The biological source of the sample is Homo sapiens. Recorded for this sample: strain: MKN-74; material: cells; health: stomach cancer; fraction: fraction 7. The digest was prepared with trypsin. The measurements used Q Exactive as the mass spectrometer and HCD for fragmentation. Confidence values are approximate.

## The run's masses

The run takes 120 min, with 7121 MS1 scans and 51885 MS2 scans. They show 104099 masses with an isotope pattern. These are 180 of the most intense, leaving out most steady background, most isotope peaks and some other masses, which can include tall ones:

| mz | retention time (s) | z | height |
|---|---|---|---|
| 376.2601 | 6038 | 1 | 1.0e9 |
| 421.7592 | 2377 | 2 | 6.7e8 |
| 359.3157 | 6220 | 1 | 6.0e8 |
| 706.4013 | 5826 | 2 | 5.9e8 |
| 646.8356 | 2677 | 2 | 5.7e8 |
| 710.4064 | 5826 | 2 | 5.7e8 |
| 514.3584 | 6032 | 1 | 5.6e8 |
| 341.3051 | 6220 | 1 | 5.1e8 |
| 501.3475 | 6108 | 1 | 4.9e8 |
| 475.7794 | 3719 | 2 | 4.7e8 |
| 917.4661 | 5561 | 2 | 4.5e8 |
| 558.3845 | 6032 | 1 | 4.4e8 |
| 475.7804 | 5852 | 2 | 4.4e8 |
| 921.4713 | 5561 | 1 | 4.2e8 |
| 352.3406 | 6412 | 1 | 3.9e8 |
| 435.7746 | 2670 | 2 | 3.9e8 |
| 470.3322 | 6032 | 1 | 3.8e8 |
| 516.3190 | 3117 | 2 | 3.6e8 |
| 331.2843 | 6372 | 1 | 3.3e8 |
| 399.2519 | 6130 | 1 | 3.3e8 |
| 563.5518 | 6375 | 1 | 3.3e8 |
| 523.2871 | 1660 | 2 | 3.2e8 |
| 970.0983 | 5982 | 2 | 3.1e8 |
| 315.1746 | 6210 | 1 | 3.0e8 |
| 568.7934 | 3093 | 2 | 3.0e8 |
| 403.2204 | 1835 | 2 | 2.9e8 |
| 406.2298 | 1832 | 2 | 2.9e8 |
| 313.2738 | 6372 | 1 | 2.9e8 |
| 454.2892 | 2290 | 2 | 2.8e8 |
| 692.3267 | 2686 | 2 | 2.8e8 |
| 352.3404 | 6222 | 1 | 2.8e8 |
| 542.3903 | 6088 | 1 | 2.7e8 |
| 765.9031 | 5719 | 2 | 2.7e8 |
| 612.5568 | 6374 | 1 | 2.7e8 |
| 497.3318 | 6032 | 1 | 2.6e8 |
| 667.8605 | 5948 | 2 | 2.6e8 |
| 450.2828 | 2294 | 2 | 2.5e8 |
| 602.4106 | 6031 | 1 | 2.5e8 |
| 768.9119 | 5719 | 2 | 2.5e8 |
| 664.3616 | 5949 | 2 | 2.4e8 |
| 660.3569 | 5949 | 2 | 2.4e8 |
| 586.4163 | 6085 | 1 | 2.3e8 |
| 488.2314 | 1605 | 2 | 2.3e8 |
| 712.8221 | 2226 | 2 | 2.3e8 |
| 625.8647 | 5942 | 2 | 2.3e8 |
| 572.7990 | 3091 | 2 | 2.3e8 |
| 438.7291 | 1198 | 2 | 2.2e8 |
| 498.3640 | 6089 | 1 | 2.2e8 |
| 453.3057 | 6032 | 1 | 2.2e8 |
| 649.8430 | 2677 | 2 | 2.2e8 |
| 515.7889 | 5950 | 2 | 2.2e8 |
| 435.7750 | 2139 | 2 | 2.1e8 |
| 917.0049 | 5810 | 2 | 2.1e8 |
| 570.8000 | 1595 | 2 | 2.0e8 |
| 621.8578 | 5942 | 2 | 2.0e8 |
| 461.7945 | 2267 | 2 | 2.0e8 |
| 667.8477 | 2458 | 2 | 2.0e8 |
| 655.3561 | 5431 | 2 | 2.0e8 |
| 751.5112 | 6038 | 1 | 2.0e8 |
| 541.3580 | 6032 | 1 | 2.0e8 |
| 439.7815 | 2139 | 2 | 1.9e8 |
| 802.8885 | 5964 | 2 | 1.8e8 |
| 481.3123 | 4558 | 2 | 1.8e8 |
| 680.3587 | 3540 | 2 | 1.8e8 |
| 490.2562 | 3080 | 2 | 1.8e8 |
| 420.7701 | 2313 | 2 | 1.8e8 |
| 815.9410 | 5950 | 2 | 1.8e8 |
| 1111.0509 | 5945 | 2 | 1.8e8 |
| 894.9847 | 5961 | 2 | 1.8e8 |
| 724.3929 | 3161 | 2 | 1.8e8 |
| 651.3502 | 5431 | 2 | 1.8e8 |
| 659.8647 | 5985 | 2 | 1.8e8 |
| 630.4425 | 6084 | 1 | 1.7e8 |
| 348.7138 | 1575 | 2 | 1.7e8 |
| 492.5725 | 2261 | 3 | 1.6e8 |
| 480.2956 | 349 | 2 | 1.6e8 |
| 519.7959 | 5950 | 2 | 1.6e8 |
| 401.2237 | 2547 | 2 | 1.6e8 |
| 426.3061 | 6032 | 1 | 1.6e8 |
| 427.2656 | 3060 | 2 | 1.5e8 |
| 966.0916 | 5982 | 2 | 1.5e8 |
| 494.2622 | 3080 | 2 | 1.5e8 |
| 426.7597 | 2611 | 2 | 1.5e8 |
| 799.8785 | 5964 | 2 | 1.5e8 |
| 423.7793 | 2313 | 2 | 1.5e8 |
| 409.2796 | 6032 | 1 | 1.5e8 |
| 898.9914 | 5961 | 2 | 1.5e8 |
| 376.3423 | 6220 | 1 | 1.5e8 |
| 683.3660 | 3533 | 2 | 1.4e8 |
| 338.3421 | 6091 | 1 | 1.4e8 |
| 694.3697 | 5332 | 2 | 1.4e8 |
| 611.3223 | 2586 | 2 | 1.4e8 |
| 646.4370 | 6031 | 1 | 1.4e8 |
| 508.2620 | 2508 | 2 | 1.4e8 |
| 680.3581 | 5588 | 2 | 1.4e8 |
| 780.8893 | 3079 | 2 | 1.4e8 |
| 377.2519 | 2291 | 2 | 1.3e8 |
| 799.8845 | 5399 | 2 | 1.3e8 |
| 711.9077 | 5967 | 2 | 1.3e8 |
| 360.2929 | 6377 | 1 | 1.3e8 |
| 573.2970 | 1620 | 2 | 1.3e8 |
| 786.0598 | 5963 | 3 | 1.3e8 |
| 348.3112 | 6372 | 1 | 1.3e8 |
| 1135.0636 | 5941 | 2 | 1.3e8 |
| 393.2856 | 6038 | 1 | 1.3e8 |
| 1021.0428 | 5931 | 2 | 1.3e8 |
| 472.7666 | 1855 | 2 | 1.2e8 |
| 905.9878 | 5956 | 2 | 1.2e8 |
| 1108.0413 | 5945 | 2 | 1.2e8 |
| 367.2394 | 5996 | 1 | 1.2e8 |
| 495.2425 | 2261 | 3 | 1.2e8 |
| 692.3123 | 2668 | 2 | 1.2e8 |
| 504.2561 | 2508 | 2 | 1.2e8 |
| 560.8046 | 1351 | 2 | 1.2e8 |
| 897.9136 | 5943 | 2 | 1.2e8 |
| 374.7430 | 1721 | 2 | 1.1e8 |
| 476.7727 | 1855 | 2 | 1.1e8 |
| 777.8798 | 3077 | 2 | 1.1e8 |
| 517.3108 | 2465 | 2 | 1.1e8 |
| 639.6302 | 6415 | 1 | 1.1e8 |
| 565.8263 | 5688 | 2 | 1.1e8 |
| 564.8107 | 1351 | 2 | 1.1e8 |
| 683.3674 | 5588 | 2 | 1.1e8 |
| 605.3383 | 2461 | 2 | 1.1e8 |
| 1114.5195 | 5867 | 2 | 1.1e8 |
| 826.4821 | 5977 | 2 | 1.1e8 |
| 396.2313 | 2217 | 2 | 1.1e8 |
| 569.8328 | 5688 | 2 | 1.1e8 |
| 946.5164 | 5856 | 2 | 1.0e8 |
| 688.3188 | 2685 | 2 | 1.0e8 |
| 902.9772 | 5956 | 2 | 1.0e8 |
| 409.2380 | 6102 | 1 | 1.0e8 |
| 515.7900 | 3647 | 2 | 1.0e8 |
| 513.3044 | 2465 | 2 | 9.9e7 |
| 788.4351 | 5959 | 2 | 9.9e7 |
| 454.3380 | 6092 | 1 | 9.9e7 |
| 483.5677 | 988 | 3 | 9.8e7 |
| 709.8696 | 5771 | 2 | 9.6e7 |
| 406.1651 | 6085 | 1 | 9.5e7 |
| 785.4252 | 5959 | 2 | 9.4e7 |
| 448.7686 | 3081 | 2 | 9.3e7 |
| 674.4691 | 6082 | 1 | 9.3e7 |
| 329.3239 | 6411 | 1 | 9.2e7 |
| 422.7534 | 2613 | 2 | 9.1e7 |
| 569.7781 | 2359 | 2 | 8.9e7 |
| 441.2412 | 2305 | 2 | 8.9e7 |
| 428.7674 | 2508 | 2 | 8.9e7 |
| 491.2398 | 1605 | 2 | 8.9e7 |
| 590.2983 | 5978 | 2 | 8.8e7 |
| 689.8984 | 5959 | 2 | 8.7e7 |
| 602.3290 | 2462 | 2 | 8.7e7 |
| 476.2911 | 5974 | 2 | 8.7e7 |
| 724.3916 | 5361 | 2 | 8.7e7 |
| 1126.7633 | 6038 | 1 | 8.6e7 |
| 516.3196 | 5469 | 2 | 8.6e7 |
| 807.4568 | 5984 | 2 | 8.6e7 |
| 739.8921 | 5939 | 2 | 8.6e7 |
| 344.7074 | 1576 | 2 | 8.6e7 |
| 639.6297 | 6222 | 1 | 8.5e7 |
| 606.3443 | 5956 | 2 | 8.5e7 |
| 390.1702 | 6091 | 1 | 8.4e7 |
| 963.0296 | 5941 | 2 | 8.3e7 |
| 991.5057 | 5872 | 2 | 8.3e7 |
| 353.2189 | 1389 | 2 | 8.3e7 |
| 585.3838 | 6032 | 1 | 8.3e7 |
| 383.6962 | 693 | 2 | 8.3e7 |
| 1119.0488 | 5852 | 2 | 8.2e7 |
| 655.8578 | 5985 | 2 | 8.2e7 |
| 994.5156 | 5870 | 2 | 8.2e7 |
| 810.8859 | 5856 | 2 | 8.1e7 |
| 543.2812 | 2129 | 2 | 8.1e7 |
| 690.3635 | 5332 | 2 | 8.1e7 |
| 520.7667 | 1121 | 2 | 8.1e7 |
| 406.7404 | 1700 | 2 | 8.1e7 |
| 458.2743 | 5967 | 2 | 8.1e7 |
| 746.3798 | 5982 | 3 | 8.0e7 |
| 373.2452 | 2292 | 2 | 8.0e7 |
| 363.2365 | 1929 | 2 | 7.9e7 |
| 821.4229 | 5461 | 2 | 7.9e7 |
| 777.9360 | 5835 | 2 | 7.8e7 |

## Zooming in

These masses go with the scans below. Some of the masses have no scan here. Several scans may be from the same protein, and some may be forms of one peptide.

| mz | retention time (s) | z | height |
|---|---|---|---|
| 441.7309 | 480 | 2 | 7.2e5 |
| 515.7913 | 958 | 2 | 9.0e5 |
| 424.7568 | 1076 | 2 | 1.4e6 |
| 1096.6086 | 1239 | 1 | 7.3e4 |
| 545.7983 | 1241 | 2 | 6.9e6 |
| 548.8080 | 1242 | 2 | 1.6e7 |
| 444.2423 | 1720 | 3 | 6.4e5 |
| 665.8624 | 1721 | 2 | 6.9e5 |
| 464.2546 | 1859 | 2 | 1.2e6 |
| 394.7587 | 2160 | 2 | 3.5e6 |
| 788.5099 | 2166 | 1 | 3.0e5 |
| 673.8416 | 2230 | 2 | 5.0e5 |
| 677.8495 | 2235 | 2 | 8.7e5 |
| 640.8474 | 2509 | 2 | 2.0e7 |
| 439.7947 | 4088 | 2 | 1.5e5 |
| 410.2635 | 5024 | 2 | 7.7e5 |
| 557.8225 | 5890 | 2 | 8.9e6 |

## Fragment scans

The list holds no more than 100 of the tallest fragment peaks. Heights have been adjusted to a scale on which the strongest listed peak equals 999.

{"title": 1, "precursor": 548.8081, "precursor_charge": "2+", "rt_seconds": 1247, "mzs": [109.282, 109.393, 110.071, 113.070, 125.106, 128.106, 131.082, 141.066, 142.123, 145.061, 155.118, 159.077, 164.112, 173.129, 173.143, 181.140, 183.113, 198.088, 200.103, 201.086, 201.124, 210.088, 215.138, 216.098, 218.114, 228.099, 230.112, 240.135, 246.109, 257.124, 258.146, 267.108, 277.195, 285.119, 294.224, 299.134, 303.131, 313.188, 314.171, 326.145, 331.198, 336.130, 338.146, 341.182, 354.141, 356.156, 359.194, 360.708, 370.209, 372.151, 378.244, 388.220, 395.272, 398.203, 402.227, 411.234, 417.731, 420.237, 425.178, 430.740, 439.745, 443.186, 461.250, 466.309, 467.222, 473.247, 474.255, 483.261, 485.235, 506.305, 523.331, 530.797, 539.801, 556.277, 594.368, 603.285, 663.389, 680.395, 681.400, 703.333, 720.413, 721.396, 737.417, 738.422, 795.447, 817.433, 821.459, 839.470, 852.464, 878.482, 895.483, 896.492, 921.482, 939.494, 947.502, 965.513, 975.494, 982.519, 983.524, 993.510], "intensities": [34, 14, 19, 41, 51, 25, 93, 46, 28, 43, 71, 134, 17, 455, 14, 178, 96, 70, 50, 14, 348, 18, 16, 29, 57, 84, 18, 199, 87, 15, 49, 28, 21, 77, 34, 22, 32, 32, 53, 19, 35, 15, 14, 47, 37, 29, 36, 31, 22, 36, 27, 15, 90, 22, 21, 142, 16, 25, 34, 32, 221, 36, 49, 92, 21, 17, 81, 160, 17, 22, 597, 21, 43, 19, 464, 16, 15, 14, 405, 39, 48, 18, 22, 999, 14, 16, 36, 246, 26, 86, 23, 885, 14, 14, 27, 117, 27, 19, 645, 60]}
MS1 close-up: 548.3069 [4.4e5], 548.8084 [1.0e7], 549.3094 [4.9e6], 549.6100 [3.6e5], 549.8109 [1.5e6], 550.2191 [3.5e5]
Assignments: 181.140 is y1 +R[Label:13C(6)], 294.224 is y2 +I, 395.272 is y3 +T, 466.309 is y4 +A, 523.331 is y5 +G, 594.368 is y6 +A, 681.400 is y7 +S, 738.422 is y8 +G, 839.470 is y9 +T, 420.237 is y9^2+, 896.492 is y10 +G, 983.524 is y11 +S, 201.124 is b2 +LS, 258.146 is b3 +G, 359.194 is b4 +T, 164.112 is y1-17, 277.195 is y2-17, 378.244 is y3-17, 506.305 is y5-17, 663.389 is y7-18, 720.413 is y8-18, 721.396 is y8-17, 360.708 is y8-18^2+, 821.459 is y9-18, 411.234 is y9-18^2+, 878.482 is y10-18, 439.745 is y10-18^2+, 965.513 is y11-18, 483.261 is y11-18^2+, 183.113 is b2-18, 240.135 is b3-18, 341.182 is b4-18, 398.203 is b5-18, 485.235 is b6-18, 556.277 is b7-18, 173.129 is a2, 331.198 is a4, 539.801 is p-18^2+, 131.082 is GT-28 internal, 141.066 is GT-18 internal, 145.061 is SG internal, 159.077 is GT internal, 198.088 is GTG-18 internal, 200.103 is AGA internal, 215.138 is TI internal, 216.098 is GTG internal, 228.099 is SGT-18 internal, 230.112 is GAT internal, 246.109 is SGT internal, 303.131 is SGTG internal
Peptide: LSGTGSAGATIR[Label:13C(6)], 0.99
Protein: Phosphoglucomutase-1 (PGM1, P36871)

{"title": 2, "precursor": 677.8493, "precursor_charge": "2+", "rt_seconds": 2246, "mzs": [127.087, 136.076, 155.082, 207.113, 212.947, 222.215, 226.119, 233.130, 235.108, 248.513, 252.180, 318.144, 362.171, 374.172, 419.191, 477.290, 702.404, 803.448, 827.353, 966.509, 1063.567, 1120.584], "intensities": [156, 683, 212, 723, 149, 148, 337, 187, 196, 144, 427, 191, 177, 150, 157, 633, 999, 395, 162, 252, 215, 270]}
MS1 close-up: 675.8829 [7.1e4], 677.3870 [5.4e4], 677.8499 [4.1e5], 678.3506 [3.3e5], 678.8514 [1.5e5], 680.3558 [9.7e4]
Assignments: 252.180 is y2 +PK[Label:13C(6)15N(2)], 477.290 is y4 +PQ, 702.404 is y6 +PQ, 803.448 is y7 +T, 966.509 is y8 +Y, 1063.567 is y9 +P, 1120.584 is y10 +G, 235.108 is b2 +AY, 207.113 is a2, 127.087 is GP-28 internal, 155.082 is GP internal, 226.119 is PQ internal, 318.144 is YGP internal, 362.171 is PYT internal, 419.191 is GPYT internal, 136.076 is Imm-Y
Peptide: AYGPYTPQPQPK[Label:13C(6)15N(2)], 0.99
Protein: Forkhead box protein C1 (FOXC1, Q12948)

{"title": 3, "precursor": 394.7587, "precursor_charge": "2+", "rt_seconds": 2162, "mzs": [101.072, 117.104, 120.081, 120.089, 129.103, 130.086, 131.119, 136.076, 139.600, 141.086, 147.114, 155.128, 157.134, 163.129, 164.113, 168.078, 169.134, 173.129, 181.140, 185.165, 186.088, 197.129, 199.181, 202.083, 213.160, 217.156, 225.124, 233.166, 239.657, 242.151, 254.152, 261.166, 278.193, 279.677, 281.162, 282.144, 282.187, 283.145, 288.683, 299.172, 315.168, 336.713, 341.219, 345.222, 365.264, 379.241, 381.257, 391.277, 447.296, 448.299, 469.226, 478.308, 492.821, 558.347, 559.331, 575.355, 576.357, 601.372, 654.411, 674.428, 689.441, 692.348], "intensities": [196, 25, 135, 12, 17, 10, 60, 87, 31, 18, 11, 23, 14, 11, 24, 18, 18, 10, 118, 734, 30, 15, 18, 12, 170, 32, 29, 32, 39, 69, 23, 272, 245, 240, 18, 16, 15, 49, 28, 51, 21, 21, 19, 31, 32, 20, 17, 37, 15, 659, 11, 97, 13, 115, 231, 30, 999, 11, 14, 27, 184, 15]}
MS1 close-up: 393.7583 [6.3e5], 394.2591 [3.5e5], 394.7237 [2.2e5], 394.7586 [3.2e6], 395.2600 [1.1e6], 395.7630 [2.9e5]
Assignments: 181.140 is y1 +R[Label:13C(6)], 278.193 is y2 +P, 391.277 is y3 +L, 448.299 is y4 +G, 576.357 is y5 +Q, 288.683 is y5^2+, 689.441 is y6 +L, 345.222 is y6^2+, 213.160 is b2 +VL, 341.219 is b3 +Q, 163.129 is y1-18, 164.113 is y1-17, 261.166 is y2-17, 559.331 is y5-17, 336.713 is y6-17^2+, 185.165 is a2, 186.088 is QG internal, 242.151 is LQ internal, 299.172 is LQG internal, 101.072 is Imm-Q
Peptide: VLQGLPR[Label:13C(6)], 0.99
Protein: Receptor tyrosine-protein kinase erbB-2 (ERBB2, P04626)

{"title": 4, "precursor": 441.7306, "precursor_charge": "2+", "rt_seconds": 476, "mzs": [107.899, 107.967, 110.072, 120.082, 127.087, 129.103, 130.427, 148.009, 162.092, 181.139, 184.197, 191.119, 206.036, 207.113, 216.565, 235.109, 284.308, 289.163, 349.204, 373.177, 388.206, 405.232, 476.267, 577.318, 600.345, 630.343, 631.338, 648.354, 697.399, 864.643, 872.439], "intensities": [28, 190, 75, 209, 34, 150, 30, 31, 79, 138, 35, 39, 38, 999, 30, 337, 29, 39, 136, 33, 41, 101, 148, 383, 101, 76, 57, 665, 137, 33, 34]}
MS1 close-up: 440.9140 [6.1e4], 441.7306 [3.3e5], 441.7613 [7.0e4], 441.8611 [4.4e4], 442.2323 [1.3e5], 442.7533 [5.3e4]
Assignments: 181.139 is y1 +R[Label:13C(6)], 405.232 is y3 +SH, 476.267 is y4 +A, 577.318 is y5 +T, 289.163 is y5^2+, 648.354 is y6 +A, 235.109 is b2 +SF, 388.206 is y3-17, 630.343 is y6-18, 207.113 is a2, 110.072 is Imm-H, 120.082 is Imm-F
Peptide: SFATASHR[Label:13C(6)], 0.99
Protein: Bcl-2-associated transcription factor 1 (BCLAF1, Q9NYF8)

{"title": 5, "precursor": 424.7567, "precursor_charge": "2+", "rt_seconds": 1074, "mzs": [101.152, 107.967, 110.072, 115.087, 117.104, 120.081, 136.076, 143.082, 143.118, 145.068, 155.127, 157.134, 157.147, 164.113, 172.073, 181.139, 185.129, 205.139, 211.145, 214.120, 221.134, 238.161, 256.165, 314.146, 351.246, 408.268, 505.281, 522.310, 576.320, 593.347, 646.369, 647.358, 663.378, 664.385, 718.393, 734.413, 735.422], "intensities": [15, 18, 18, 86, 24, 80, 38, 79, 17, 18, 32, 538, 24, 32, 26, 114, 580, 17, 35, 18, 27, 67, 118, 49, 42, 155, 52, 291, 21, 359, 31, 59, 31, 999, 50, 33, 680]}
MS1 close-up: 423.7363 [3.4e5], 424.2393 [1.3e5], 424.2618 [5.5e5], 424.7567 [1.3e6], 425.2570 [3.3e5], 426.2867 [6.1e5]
Assignments: 181.139 is y1 +R[Label:13C(6)], 238.161 is y2 +G, 351.246 is y3 +I, 408.268 is y4 +G, 522.310 is y5 +N, 593.347 is y6 +A, 664.385 is y7 +A, 735.422 is y8 +A, 185.129 is b2 +IA, 256.165 is b3 +A, 164.113 is y1-17, 221.134 is y2-17, 505.281 is y5-17, 576.320 is y6-17, 647.358 is y7-17, 718.393 is y8-17, 157.134 is a2, 115.087 is AA-28 internal, 143.082 is AA internal, 172.073 is NG internal, 214.120 is AAA internal, 314.146 is AANG internal
Peptide: IAAANGIGR[Label:13C(6)], 0.99
Protein: Phosphoglucomutase-1 (PGM1, P36871)

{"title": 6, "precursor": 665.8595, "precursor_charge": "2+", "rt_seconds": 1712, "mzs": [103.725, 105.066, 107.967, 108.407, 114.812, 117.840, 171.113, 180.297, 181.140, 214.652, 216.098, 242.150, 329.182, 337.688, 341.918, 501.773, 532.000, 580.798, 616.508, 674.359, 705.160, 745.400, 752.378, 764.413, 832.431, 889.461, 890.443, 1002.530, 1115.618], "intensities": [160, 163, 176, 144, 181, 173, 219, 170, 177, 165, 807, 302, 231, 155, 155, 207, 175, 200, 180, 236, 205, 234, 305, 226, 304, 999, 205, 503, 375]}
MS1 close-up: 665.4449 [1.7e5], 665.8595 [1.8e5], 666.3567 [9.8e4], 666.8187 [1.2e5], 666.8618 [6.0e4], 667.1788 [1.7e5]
Assignments: 181.140 is y1 +R[Label:13C(6)], 674.359 is y5, 745.400 is y6 +A, 832.431 is y7 +S, 889.461 is y8 +G, 1002.530 is y9 +L, 501.773 is y9^2+, 1115.618 is y10 +L, 216.098 is b2 +SQ, 329.182 is b3 +L, 171.113 is LG internal, 242.150 is QL internal
Peptide: SQLLGSAHEVQR[Label:13C(6)], 0.90
Protein: Spectrin alpha chain, non-erythrocytic 1 (SPTAN1, Q13813)

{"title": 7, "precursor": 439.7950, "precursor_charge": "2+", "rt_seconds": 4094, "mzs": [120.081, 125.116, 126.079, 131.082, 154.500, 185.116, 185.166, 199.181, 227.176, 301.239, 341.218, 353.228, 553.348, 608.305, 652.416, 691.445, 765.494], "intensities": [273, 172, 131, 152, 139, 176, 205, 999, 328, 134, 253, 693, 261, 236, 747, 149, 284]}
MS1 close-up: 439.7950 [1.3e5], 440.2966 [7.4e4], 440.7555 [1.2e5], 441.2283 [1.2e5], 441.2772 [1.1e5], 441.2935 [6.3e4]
Assignments: 353.228 is y3 +PTK[Label:13C(6)15N(2)], 553.348 is y5 +SL, 652.416 is y6 +V, 765.494 is y7 +L, 227.176 is b2 +LL, 199.181 is a2
Peptide: LLVSLPTK[Label:13C(6)15N(2)], 0.99
Protein: Arf-GAP with Rho-GAP domain, ANK repeat and PH domain-containing protein 1 (ARAP1, Q96P48)

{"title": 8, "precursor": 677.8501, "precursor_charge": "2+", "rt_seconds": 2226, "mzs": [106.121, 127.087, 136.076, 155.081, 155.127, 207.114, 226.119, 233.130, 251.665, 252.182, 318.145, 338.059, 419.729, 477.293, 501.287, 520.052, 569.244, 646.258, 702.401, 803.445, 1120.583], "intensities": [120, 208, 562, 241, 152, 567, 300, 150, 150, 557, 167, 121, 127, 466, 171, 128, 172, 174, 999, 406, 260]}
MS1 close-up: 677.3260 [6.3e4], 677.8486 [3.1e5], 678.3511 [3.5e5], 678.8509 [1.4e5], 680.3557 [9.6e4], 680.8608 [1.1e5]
Same precursor as scan 2 and at about the same time. The peaks in common include that scan's y2, y4, y6, y7 and y10.
Assignments: 155.127 is y1 +K[Label:13C(6)15N(2)], 252.182 is y2 +P, 477.293 is y4 +PQ, 702.401 is y6 +PQ, 803.445 is y7 +T, 1120.583 is y10 +GPY, 207.114 is a2, 127.087 is GP-28 internal, 155.081 is GP internal, 226.119 is PQ internal, 318.145 is YGP internal, 136.076 is Imm-Y
Peptide: AYGPYTPQPQPK[Label:13C(6)15N(2)], 0.99
Protein: Forkhead box protein C1 (FOXC1, Q12948)

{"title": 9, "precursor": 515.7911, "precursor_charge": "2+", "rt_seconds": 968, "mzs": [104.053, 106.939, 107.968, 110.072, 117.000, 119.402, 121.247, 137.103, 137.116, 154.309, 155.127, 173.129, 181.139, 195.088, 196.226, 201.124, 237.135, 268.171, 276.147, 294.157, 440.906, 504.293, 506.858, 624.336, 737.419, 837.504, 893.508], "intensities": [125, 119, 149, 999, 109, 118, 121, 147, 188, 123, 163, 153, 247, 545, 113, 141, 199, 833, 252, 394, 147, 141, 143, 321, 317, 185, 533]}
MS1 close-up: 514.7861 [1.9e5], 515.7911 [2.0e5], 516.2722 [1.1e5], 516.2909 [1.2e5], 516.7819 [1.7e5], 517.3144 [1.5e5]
Assignments: 181.139 is y1 +R[Label:13C(6)], 268.171 is y2 +S, 624.336 is y6, 737.419 is y7 +I, 893.508 is y9 +GV, 195.088 is b2 +HG, 294.157 is b3 +V, 276.147 is b3-18, 110.072 is Imm-H
Peptide: HGVIVAADSR[Label:13C(6)], 0.99
Protein: Proteasome subunit beta type-5 (PSMB5, P28074)

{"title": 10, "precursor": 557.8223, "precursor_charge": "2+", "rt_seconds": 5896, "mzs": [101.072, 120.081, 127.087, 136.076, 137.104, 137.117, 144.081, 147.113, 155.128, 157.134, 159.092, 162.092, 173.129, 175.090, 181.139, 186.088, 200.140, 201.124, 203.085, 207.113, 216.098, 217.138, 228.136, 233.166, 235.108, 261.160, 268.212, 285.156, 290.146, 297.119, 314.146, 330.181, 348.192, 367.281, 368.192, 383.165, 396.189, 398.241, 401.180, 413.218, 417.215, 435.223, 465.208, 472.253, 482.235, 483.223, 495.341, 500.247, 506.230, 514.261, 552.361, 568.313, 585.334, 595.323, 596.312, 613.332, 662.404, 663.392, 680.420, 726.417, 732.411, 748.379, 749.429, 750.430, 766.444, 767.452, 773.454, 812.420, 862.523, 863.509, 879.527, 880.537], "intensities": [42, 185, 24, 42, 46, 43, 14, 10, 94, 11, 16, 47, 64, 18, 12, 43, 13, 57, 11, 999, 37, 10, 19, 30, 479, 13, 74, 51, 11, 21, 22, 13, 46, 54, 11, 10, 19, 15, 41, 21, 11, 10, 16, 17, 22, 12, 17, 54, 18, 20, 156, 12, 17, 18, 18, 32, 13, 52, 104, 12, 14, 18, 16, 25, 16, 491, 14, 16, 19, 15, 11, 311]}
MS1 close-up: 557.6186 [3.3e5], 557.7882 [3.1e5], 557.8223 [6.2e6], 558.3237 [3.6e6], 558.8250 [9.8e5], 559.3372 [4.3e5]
Assignments: 155.128 is y1 +K[Label:13C(6)15N(2)], 268.212 is y2 +L, 367.281 is y3 +V, 495.341 is y4 +Q, 552.361 is y5 +G, 680.420 is y6 +Q, 767.452 is y7 +S, 880.537 is y8 +L, 235.108 is b2 +SF, 348.192 is b3 +L, 435.223 is b4 +S, 137.117 is y1-18, 663.392 is y6-17, 750.430 is y7-17, 862.523 is y8-18, 863.509 is y8-17, 330.181 is b3-18, 417.215 is b4-18, 207.113 is a2, 173.129 is LS-28 internal, 186.088 is QG internal, 200.140 is QV-28 internal, 201.124 is LS internal, 216.098 is SQ internal, 228.136 is QV internal, 233.166 is FL-28 internal, 261.160 is FL internal, 285.156 is GQV internal, 314.146 is QGQ internal, 398.241 is GQVL internal, 401.180 is SQGQ internal, 413.218 is QGQV internal, 101.072 is Imm-Q, 120.081 is Imm-F
Peptide: SFLSQGQVLK[Label:13C(6)15N(2)], 0.99
Protein: ATP synthase peripheral stalk subunit OSCP, mitochondrial (ATP5PO, P48047)

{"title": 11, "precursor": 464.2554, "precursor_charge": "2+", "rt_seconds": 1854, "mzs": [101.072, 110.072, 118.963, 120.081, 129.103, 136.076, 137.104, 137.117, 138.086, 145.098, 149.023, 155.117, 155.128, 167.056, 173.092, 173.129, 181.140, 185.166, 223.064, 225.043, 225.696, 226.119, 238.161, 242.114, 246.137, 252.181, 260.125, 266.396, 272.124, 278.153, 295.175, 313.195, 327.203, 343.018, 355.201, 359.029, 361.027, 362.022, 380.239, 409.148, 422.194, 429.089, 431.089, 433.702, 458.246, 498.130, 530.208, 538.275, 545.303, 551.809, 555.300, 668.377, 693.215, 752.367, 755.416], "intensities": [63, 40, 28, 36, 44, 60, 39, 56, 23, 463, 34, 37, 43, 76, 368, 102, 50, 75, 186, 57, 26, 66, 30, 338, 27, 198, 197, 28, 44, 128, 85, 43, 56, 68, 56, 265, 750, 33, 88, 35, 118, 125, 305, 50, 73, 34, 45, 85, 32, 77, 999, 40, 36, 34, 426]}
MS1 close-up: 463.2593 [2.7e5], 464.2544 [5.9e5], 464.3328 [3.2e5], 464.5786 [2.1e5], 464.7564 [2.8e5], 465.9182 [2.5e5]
Assignments: 181.140 is y1 +R[Label:13C(6)], 238.161 is y2 +G, 458.246 is y4 +GY, 555.300 is y5 +P, 278.153 is y5^2+, 668.377 is y6 +L, 755.416 is y7 +S, 173.092 is b2 +TA, 260.125 is b3 +S, 538.275 is y5-17, 242.114 is b3-18, 355.201 is b4-18, 145.098 is a2, 136.076 is Imm-Y
Peptide: TASLPGYGR[Label:13C(6)], 0.99
Protein: Actin-binding LIM protein 1 (ABLIM1, O14639)

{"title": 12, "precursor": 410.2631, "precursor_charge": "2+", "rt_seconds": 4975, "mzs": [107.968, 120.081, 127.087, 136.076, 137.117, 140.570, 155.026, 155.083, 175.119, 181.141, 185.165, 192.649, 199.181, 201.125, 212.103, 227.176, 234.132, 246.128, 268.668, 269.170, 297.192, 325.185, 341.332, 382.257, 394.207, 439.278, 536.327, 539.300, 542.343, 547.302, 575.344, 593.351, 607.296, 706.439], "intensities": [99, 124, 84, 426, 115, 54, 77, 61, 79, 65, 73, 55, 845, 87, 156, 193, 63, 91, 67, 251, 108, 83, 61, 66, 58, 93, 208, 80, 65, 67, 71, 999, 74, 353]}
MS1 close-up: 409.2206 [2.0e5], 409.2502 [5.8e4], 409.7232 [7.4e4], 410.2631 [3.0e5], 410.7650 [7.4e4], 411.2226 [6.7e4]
Assignments: 269.170 is y2 +NK[Label:13C(6)15N(2)], 382.257 is y3 +L, 439.278 is y4 +G, 536.327 is y5 +P, 268.668 is y5^2+, 593.351 is y6 +G, 706.439 is y7 +L, 227.176 is b2 +IL, 137.117 is y1-18, 199.181 is a2, 127.087 is GP-28 internal, 155.083 is GP internal, 212.103 is GPG internal, 325.185 is LGPG internal
Peptide: ILGPGLNK[Label:13C(6)15N(2)], 0.99
Protein: Large ribosomal subunit protein uL1 (RPL10A, P62906)

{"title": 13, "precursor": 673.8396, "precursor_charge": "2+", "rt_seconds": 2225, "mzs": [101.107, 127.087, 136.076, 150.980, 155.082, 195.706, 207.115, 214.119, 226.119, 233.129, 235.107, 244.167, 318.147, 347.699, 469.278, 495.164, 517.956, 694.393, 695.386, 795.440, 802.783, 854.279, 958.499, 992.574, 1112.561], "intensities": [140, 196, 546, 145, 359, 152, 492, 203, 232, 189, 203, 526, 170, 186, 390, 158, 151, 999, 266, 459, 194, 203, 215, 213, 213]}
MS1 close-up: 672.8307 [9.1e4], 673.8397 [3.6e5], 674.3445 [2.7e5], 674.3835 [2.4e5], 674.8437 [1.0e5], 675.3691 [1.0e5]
Compared with scan 2, this peptide measures about 8.02 Da lighter. Shared peaks include that scan's b2. Moved by the same mass: that scan's y2 to 244.167, y4 to 469.278, y6 to 694.393, y7 to 795.440, y8 to 958.499.
Assignments: 244.167 is y2 +PK, 469.278 is y4 +PQ, 694.393 is y6 +PQ, 347.699 is y6^2+, 795.440 is y7 +T, 958.499 is y8 +Y, 1112.561 is y10 +GP, 235.107 is b2 +AY, 207.115 is a2, 127.087 is GP-28 internal, 155.082 is GP internal, 226.119 is PQ internal, 318.147 is YGP internal, 101.107 is Imm-K, 136.076 is Imm-Y
Peptide: AYGPYTPQPQPK, 0.99
Protein: Forkhead box protein C1 (FOXC1, Q12948)

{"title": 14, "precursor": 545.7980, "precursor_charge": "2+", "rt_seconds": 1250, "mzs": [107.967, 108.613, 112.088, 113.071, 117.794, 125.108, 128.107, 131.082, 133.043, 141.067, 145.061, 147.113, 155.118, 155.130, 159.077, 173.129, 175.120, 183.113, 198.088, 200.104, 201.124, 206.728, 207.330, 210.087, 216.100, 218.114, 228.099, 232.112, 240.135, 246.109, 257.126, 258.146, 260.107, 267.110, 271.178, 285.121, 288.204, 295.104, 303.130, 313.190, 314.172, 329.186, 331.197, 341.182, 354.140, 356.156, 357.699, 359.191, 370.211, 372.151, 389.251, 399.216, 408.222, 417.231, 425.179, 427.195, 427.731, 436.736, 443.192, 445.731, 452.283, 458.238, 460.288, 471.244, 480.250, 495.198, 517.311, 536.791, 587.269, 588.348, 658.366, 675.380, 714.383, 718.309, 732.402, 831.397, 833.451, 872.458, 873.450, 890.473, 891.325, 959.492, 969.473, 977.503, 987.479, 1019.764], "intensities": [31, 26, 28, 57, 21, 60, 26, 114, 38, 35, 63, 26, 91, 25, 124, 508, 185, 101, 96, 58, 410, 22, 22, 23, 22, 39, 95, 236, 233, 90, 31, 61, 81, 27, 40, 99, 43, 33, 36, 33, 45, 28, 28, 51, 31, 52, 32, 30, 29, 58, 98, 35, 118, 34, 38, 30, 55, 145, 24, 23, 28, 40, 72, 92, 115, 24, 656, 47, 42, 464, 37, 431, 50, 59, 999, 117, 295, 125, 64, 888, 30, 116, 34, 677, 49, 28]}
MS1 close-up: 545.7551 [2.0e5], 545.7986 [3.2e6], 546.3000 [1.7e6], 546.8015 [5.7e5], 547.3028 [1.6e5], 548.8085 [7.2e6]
Relative to scan 1, the neutral mass is about 6.02 Da lighter. Recurring here: that scan's b2, b3 and b4. Shifted by that mass: that scan's y1 to 175.120, y2 to 288.204, y3 to 389.251, y4 to 460.288, y5 to 517.311.
Assignments: 175.120 is y1 +R, 288.204 is y2 +I, 389.251 is y3 +T, 460.288 is y4 +A, 517.311 is y5 +G, 588.348 is y6 +A, 675.380 is y7 +S, 732.402 is y8 +G, 833.451 is y9 +T, 417.231 is y9^2+, 890.473 is y10 +G, 977.503 is y11 +S, 201.124 is b2 +LS, 258.146 is b3 +G, 359.191 is b4 +T, 271.178 is y2-17, 329.186 is y7-18^2+, 357.699 is y8-18^2+, 408.222 is y9-18^2+, 872.458 is y10-18, 873.450 is y10-17, 436.736 is y10-18^2+, 959.492 is y11-18, 480.250 is y11-18^2+, 183.113 is b2-18, 240.135 is b3-18, 341.182 is b4-18, 173.129 is a2, 331.197 is a4, 536.791 is p-18^2+, 131.082 is GT-28 internal, 141.067 is GT-18 internal, 145.061 is SG internal, 159.077 is GT internal, 198.088 is GTG-18 internal, 200.104 is AGA internal, 216.100 is GTG internal, 228.099 is SGT-18 internal, 246.109 is SGT internal, 303.130 is SGTG internal, 112.088 is Imm-R-17
Peptide: LSGTGSAGATIR, 0.99
Protein: Phosphoglucomutase-1 (PGM1, P36871)

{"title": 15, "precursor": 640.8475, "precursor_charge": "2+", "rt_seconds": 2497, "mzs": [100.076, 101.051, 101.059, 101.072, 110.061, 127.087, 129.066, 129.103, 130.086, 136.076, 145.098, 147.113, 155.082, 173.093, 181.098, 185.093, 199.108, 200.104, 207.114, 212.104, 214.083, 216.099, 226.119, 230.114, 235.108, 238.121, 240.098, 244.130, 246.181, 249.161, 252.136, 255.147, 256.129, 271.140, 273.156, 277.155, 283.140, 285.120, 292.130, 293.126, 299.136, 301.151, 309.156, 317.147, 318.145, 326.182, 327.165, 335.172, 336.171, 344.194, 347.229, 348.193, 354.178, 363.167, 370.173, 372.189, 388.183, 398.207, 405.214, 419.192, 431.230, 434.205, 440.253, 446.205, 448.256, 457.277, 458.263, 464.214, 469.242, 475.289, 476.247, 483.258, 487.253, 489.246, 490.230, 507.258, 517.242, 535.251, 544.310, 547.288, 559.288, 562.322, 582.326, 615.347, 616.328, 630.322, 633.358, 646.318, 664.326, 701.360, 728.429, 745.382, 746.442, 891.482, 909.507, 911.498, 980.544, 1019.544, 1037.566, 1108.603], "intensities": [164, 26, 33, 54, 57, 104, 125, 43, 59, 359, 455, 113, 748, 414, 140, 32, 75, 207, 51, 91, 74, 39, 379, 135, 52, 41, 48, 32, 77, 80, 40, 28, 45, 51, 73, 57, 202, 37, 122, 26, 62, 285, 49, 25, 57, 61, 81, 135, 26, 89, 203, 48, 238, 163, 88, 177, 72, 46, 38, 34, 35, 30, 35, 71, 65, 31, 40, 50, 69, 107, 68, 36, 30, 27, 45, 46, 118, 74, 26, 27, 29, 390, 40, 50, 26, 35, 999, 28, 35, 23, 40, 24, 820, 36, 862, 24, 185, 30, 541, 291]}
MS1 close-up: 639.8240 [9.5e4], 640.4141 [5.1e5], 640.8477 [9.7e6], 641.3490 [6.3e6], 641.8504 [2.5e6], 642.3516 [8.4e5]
Assignments: 147.113 is y1 +K, 246.181 is y2 +V, 347.229 is y3 +T, 475.289 is y4 +Q, 562.322 is y5 +S, 633.358 is y6 +A, 746.442 is y7 +I, 909.507 is y8 +Y, 980.544 is y9 +A, 1037.566 is y10 +G, 1108.603 is y11 +A, 173.093 is b2 +AT, 244.130 is b3 +A, 301.151 is b4 +G, 372.189 is b5 +A, 535.251 is b6 +Y, 129.103 is y1-18, 130.086 is y1-17, 457.277 is y4-18, 458.263 is y4-17, 544.310 is y5-18, 615.347 is y6-18, 616.328 is y6-17, 728.429 is y7-18, 155.082 is b2-18, 226.119 is b3-18, 283.140 is b4-18, 354.178 is b5-18, 517.242 is b6-18, 630.322 is b7-18, 701.360 is b8-18, 145.098 is a2, 273.156 is a4, 344.194 is a5, 507.258 is a6, 129.066 is AG internal, 200.104 is AGA internal, 207.114 is AY-28 internal, 212.104 is QT-18 internal, 216.099 is SQ internal, 230.114 is QT internal, 235.108 is AY internal, 249.161 is YI-28 internal, 277.155 is YI internal, 292.130 is GAY internal, 299.136 is SQT-18 internal, 317.147 is SQT internal, 348.193 is AYI internal, 363.167 is AGAY internal, 388.183 is ASQT internal, 405.214 is GAYI internal, 101.072 is Imm-Q, 136.076 is Imm-Y
Peptide: ATAGAYIASQTVK, 0.99
Protein: Proteasome subunit beta type-5 (PSMB5, P28074)

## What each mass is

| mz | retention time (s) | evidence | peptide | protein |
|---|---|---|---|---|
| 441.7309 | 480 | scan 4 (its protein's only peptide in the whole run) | SFATASHR[Label:13C(6)] | BCLAF1 (rests on one peptide) |
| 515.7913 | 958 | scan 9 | HGVIVAADSR[Label:13C(6)] | PSMB5 |
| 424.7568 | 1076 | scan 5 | IAAANGIGR[Label:13C(6)] | PGM1 |
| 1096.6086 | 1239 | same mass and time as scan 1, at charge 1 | LSGTGSAGATIR[Label:13C(6)] | PGM1 |
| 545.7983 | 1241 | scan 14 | LSGTGSAGATIR | PGM1 |
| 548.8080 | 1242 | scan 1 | LSGTGSAGATIR[Label:13C(6)] | PGM1 |
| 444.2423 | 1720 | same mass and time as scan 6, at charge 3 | SQLLGSAHEVQR[Label:13C(6)] | SPTAN1 |
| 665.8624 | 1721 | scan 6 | SQLLGSAHEVQR[Label:13C(6)] | SPTAN1 |
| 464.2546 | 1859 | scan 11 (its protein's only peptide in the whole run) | TASLPGYGR[Label:13C(6)] | ABLIM1 (rests on one peptide) |
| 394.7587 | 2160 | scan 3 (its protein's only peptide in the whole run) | VLQGLPR[Label:13C(6)] | ERBB2 (rests on one peptide) |
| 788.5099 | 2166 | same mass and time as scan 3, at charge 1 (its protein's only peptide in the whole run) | VLQGLPR[Label:13C(6)] | ERBB2 (rests on one peptide) |
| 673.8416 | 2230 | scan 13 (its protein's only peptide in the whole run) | AYGPYTPQPQPK | FOXC1 (rests on one peptide) |
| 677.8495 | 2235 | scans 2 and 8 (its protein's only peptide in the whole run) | AYGPYTPQPQPK[Label:13C(6)15N(2)] | FOXC1 (rests on one peptide) |
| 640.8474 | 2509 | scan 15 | ATAGAYIASQTVK | PSMB5 |
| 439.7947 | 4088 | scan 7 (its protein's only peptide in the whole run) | LLVSLPTK[Label:13C(6)15N(2)] | ARAP1 (rests on one peptide) |
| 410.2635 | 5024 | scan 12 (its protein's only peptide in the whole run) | ILGPGLNK[Label:13C(6)15N(2)] | RPL10A (rests on one peptide) |
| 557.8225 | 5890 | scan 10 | SFLSQGQVLK[Label:13C(6)15N(2)] | ATP5PO |

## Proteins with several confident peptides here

- Scans 1, 5 and 14: 2 peptides of Phosphoglucomutase-1 (PGM1, P36871). These scans cover residues 77-85 and 504-515 of its 562 residues.
- Scans 9 and 15: 2 peptides of Proteasome subunit beta type-5 (PSMB5, P28074). These scans cover residues 69-91 of its 263 residues.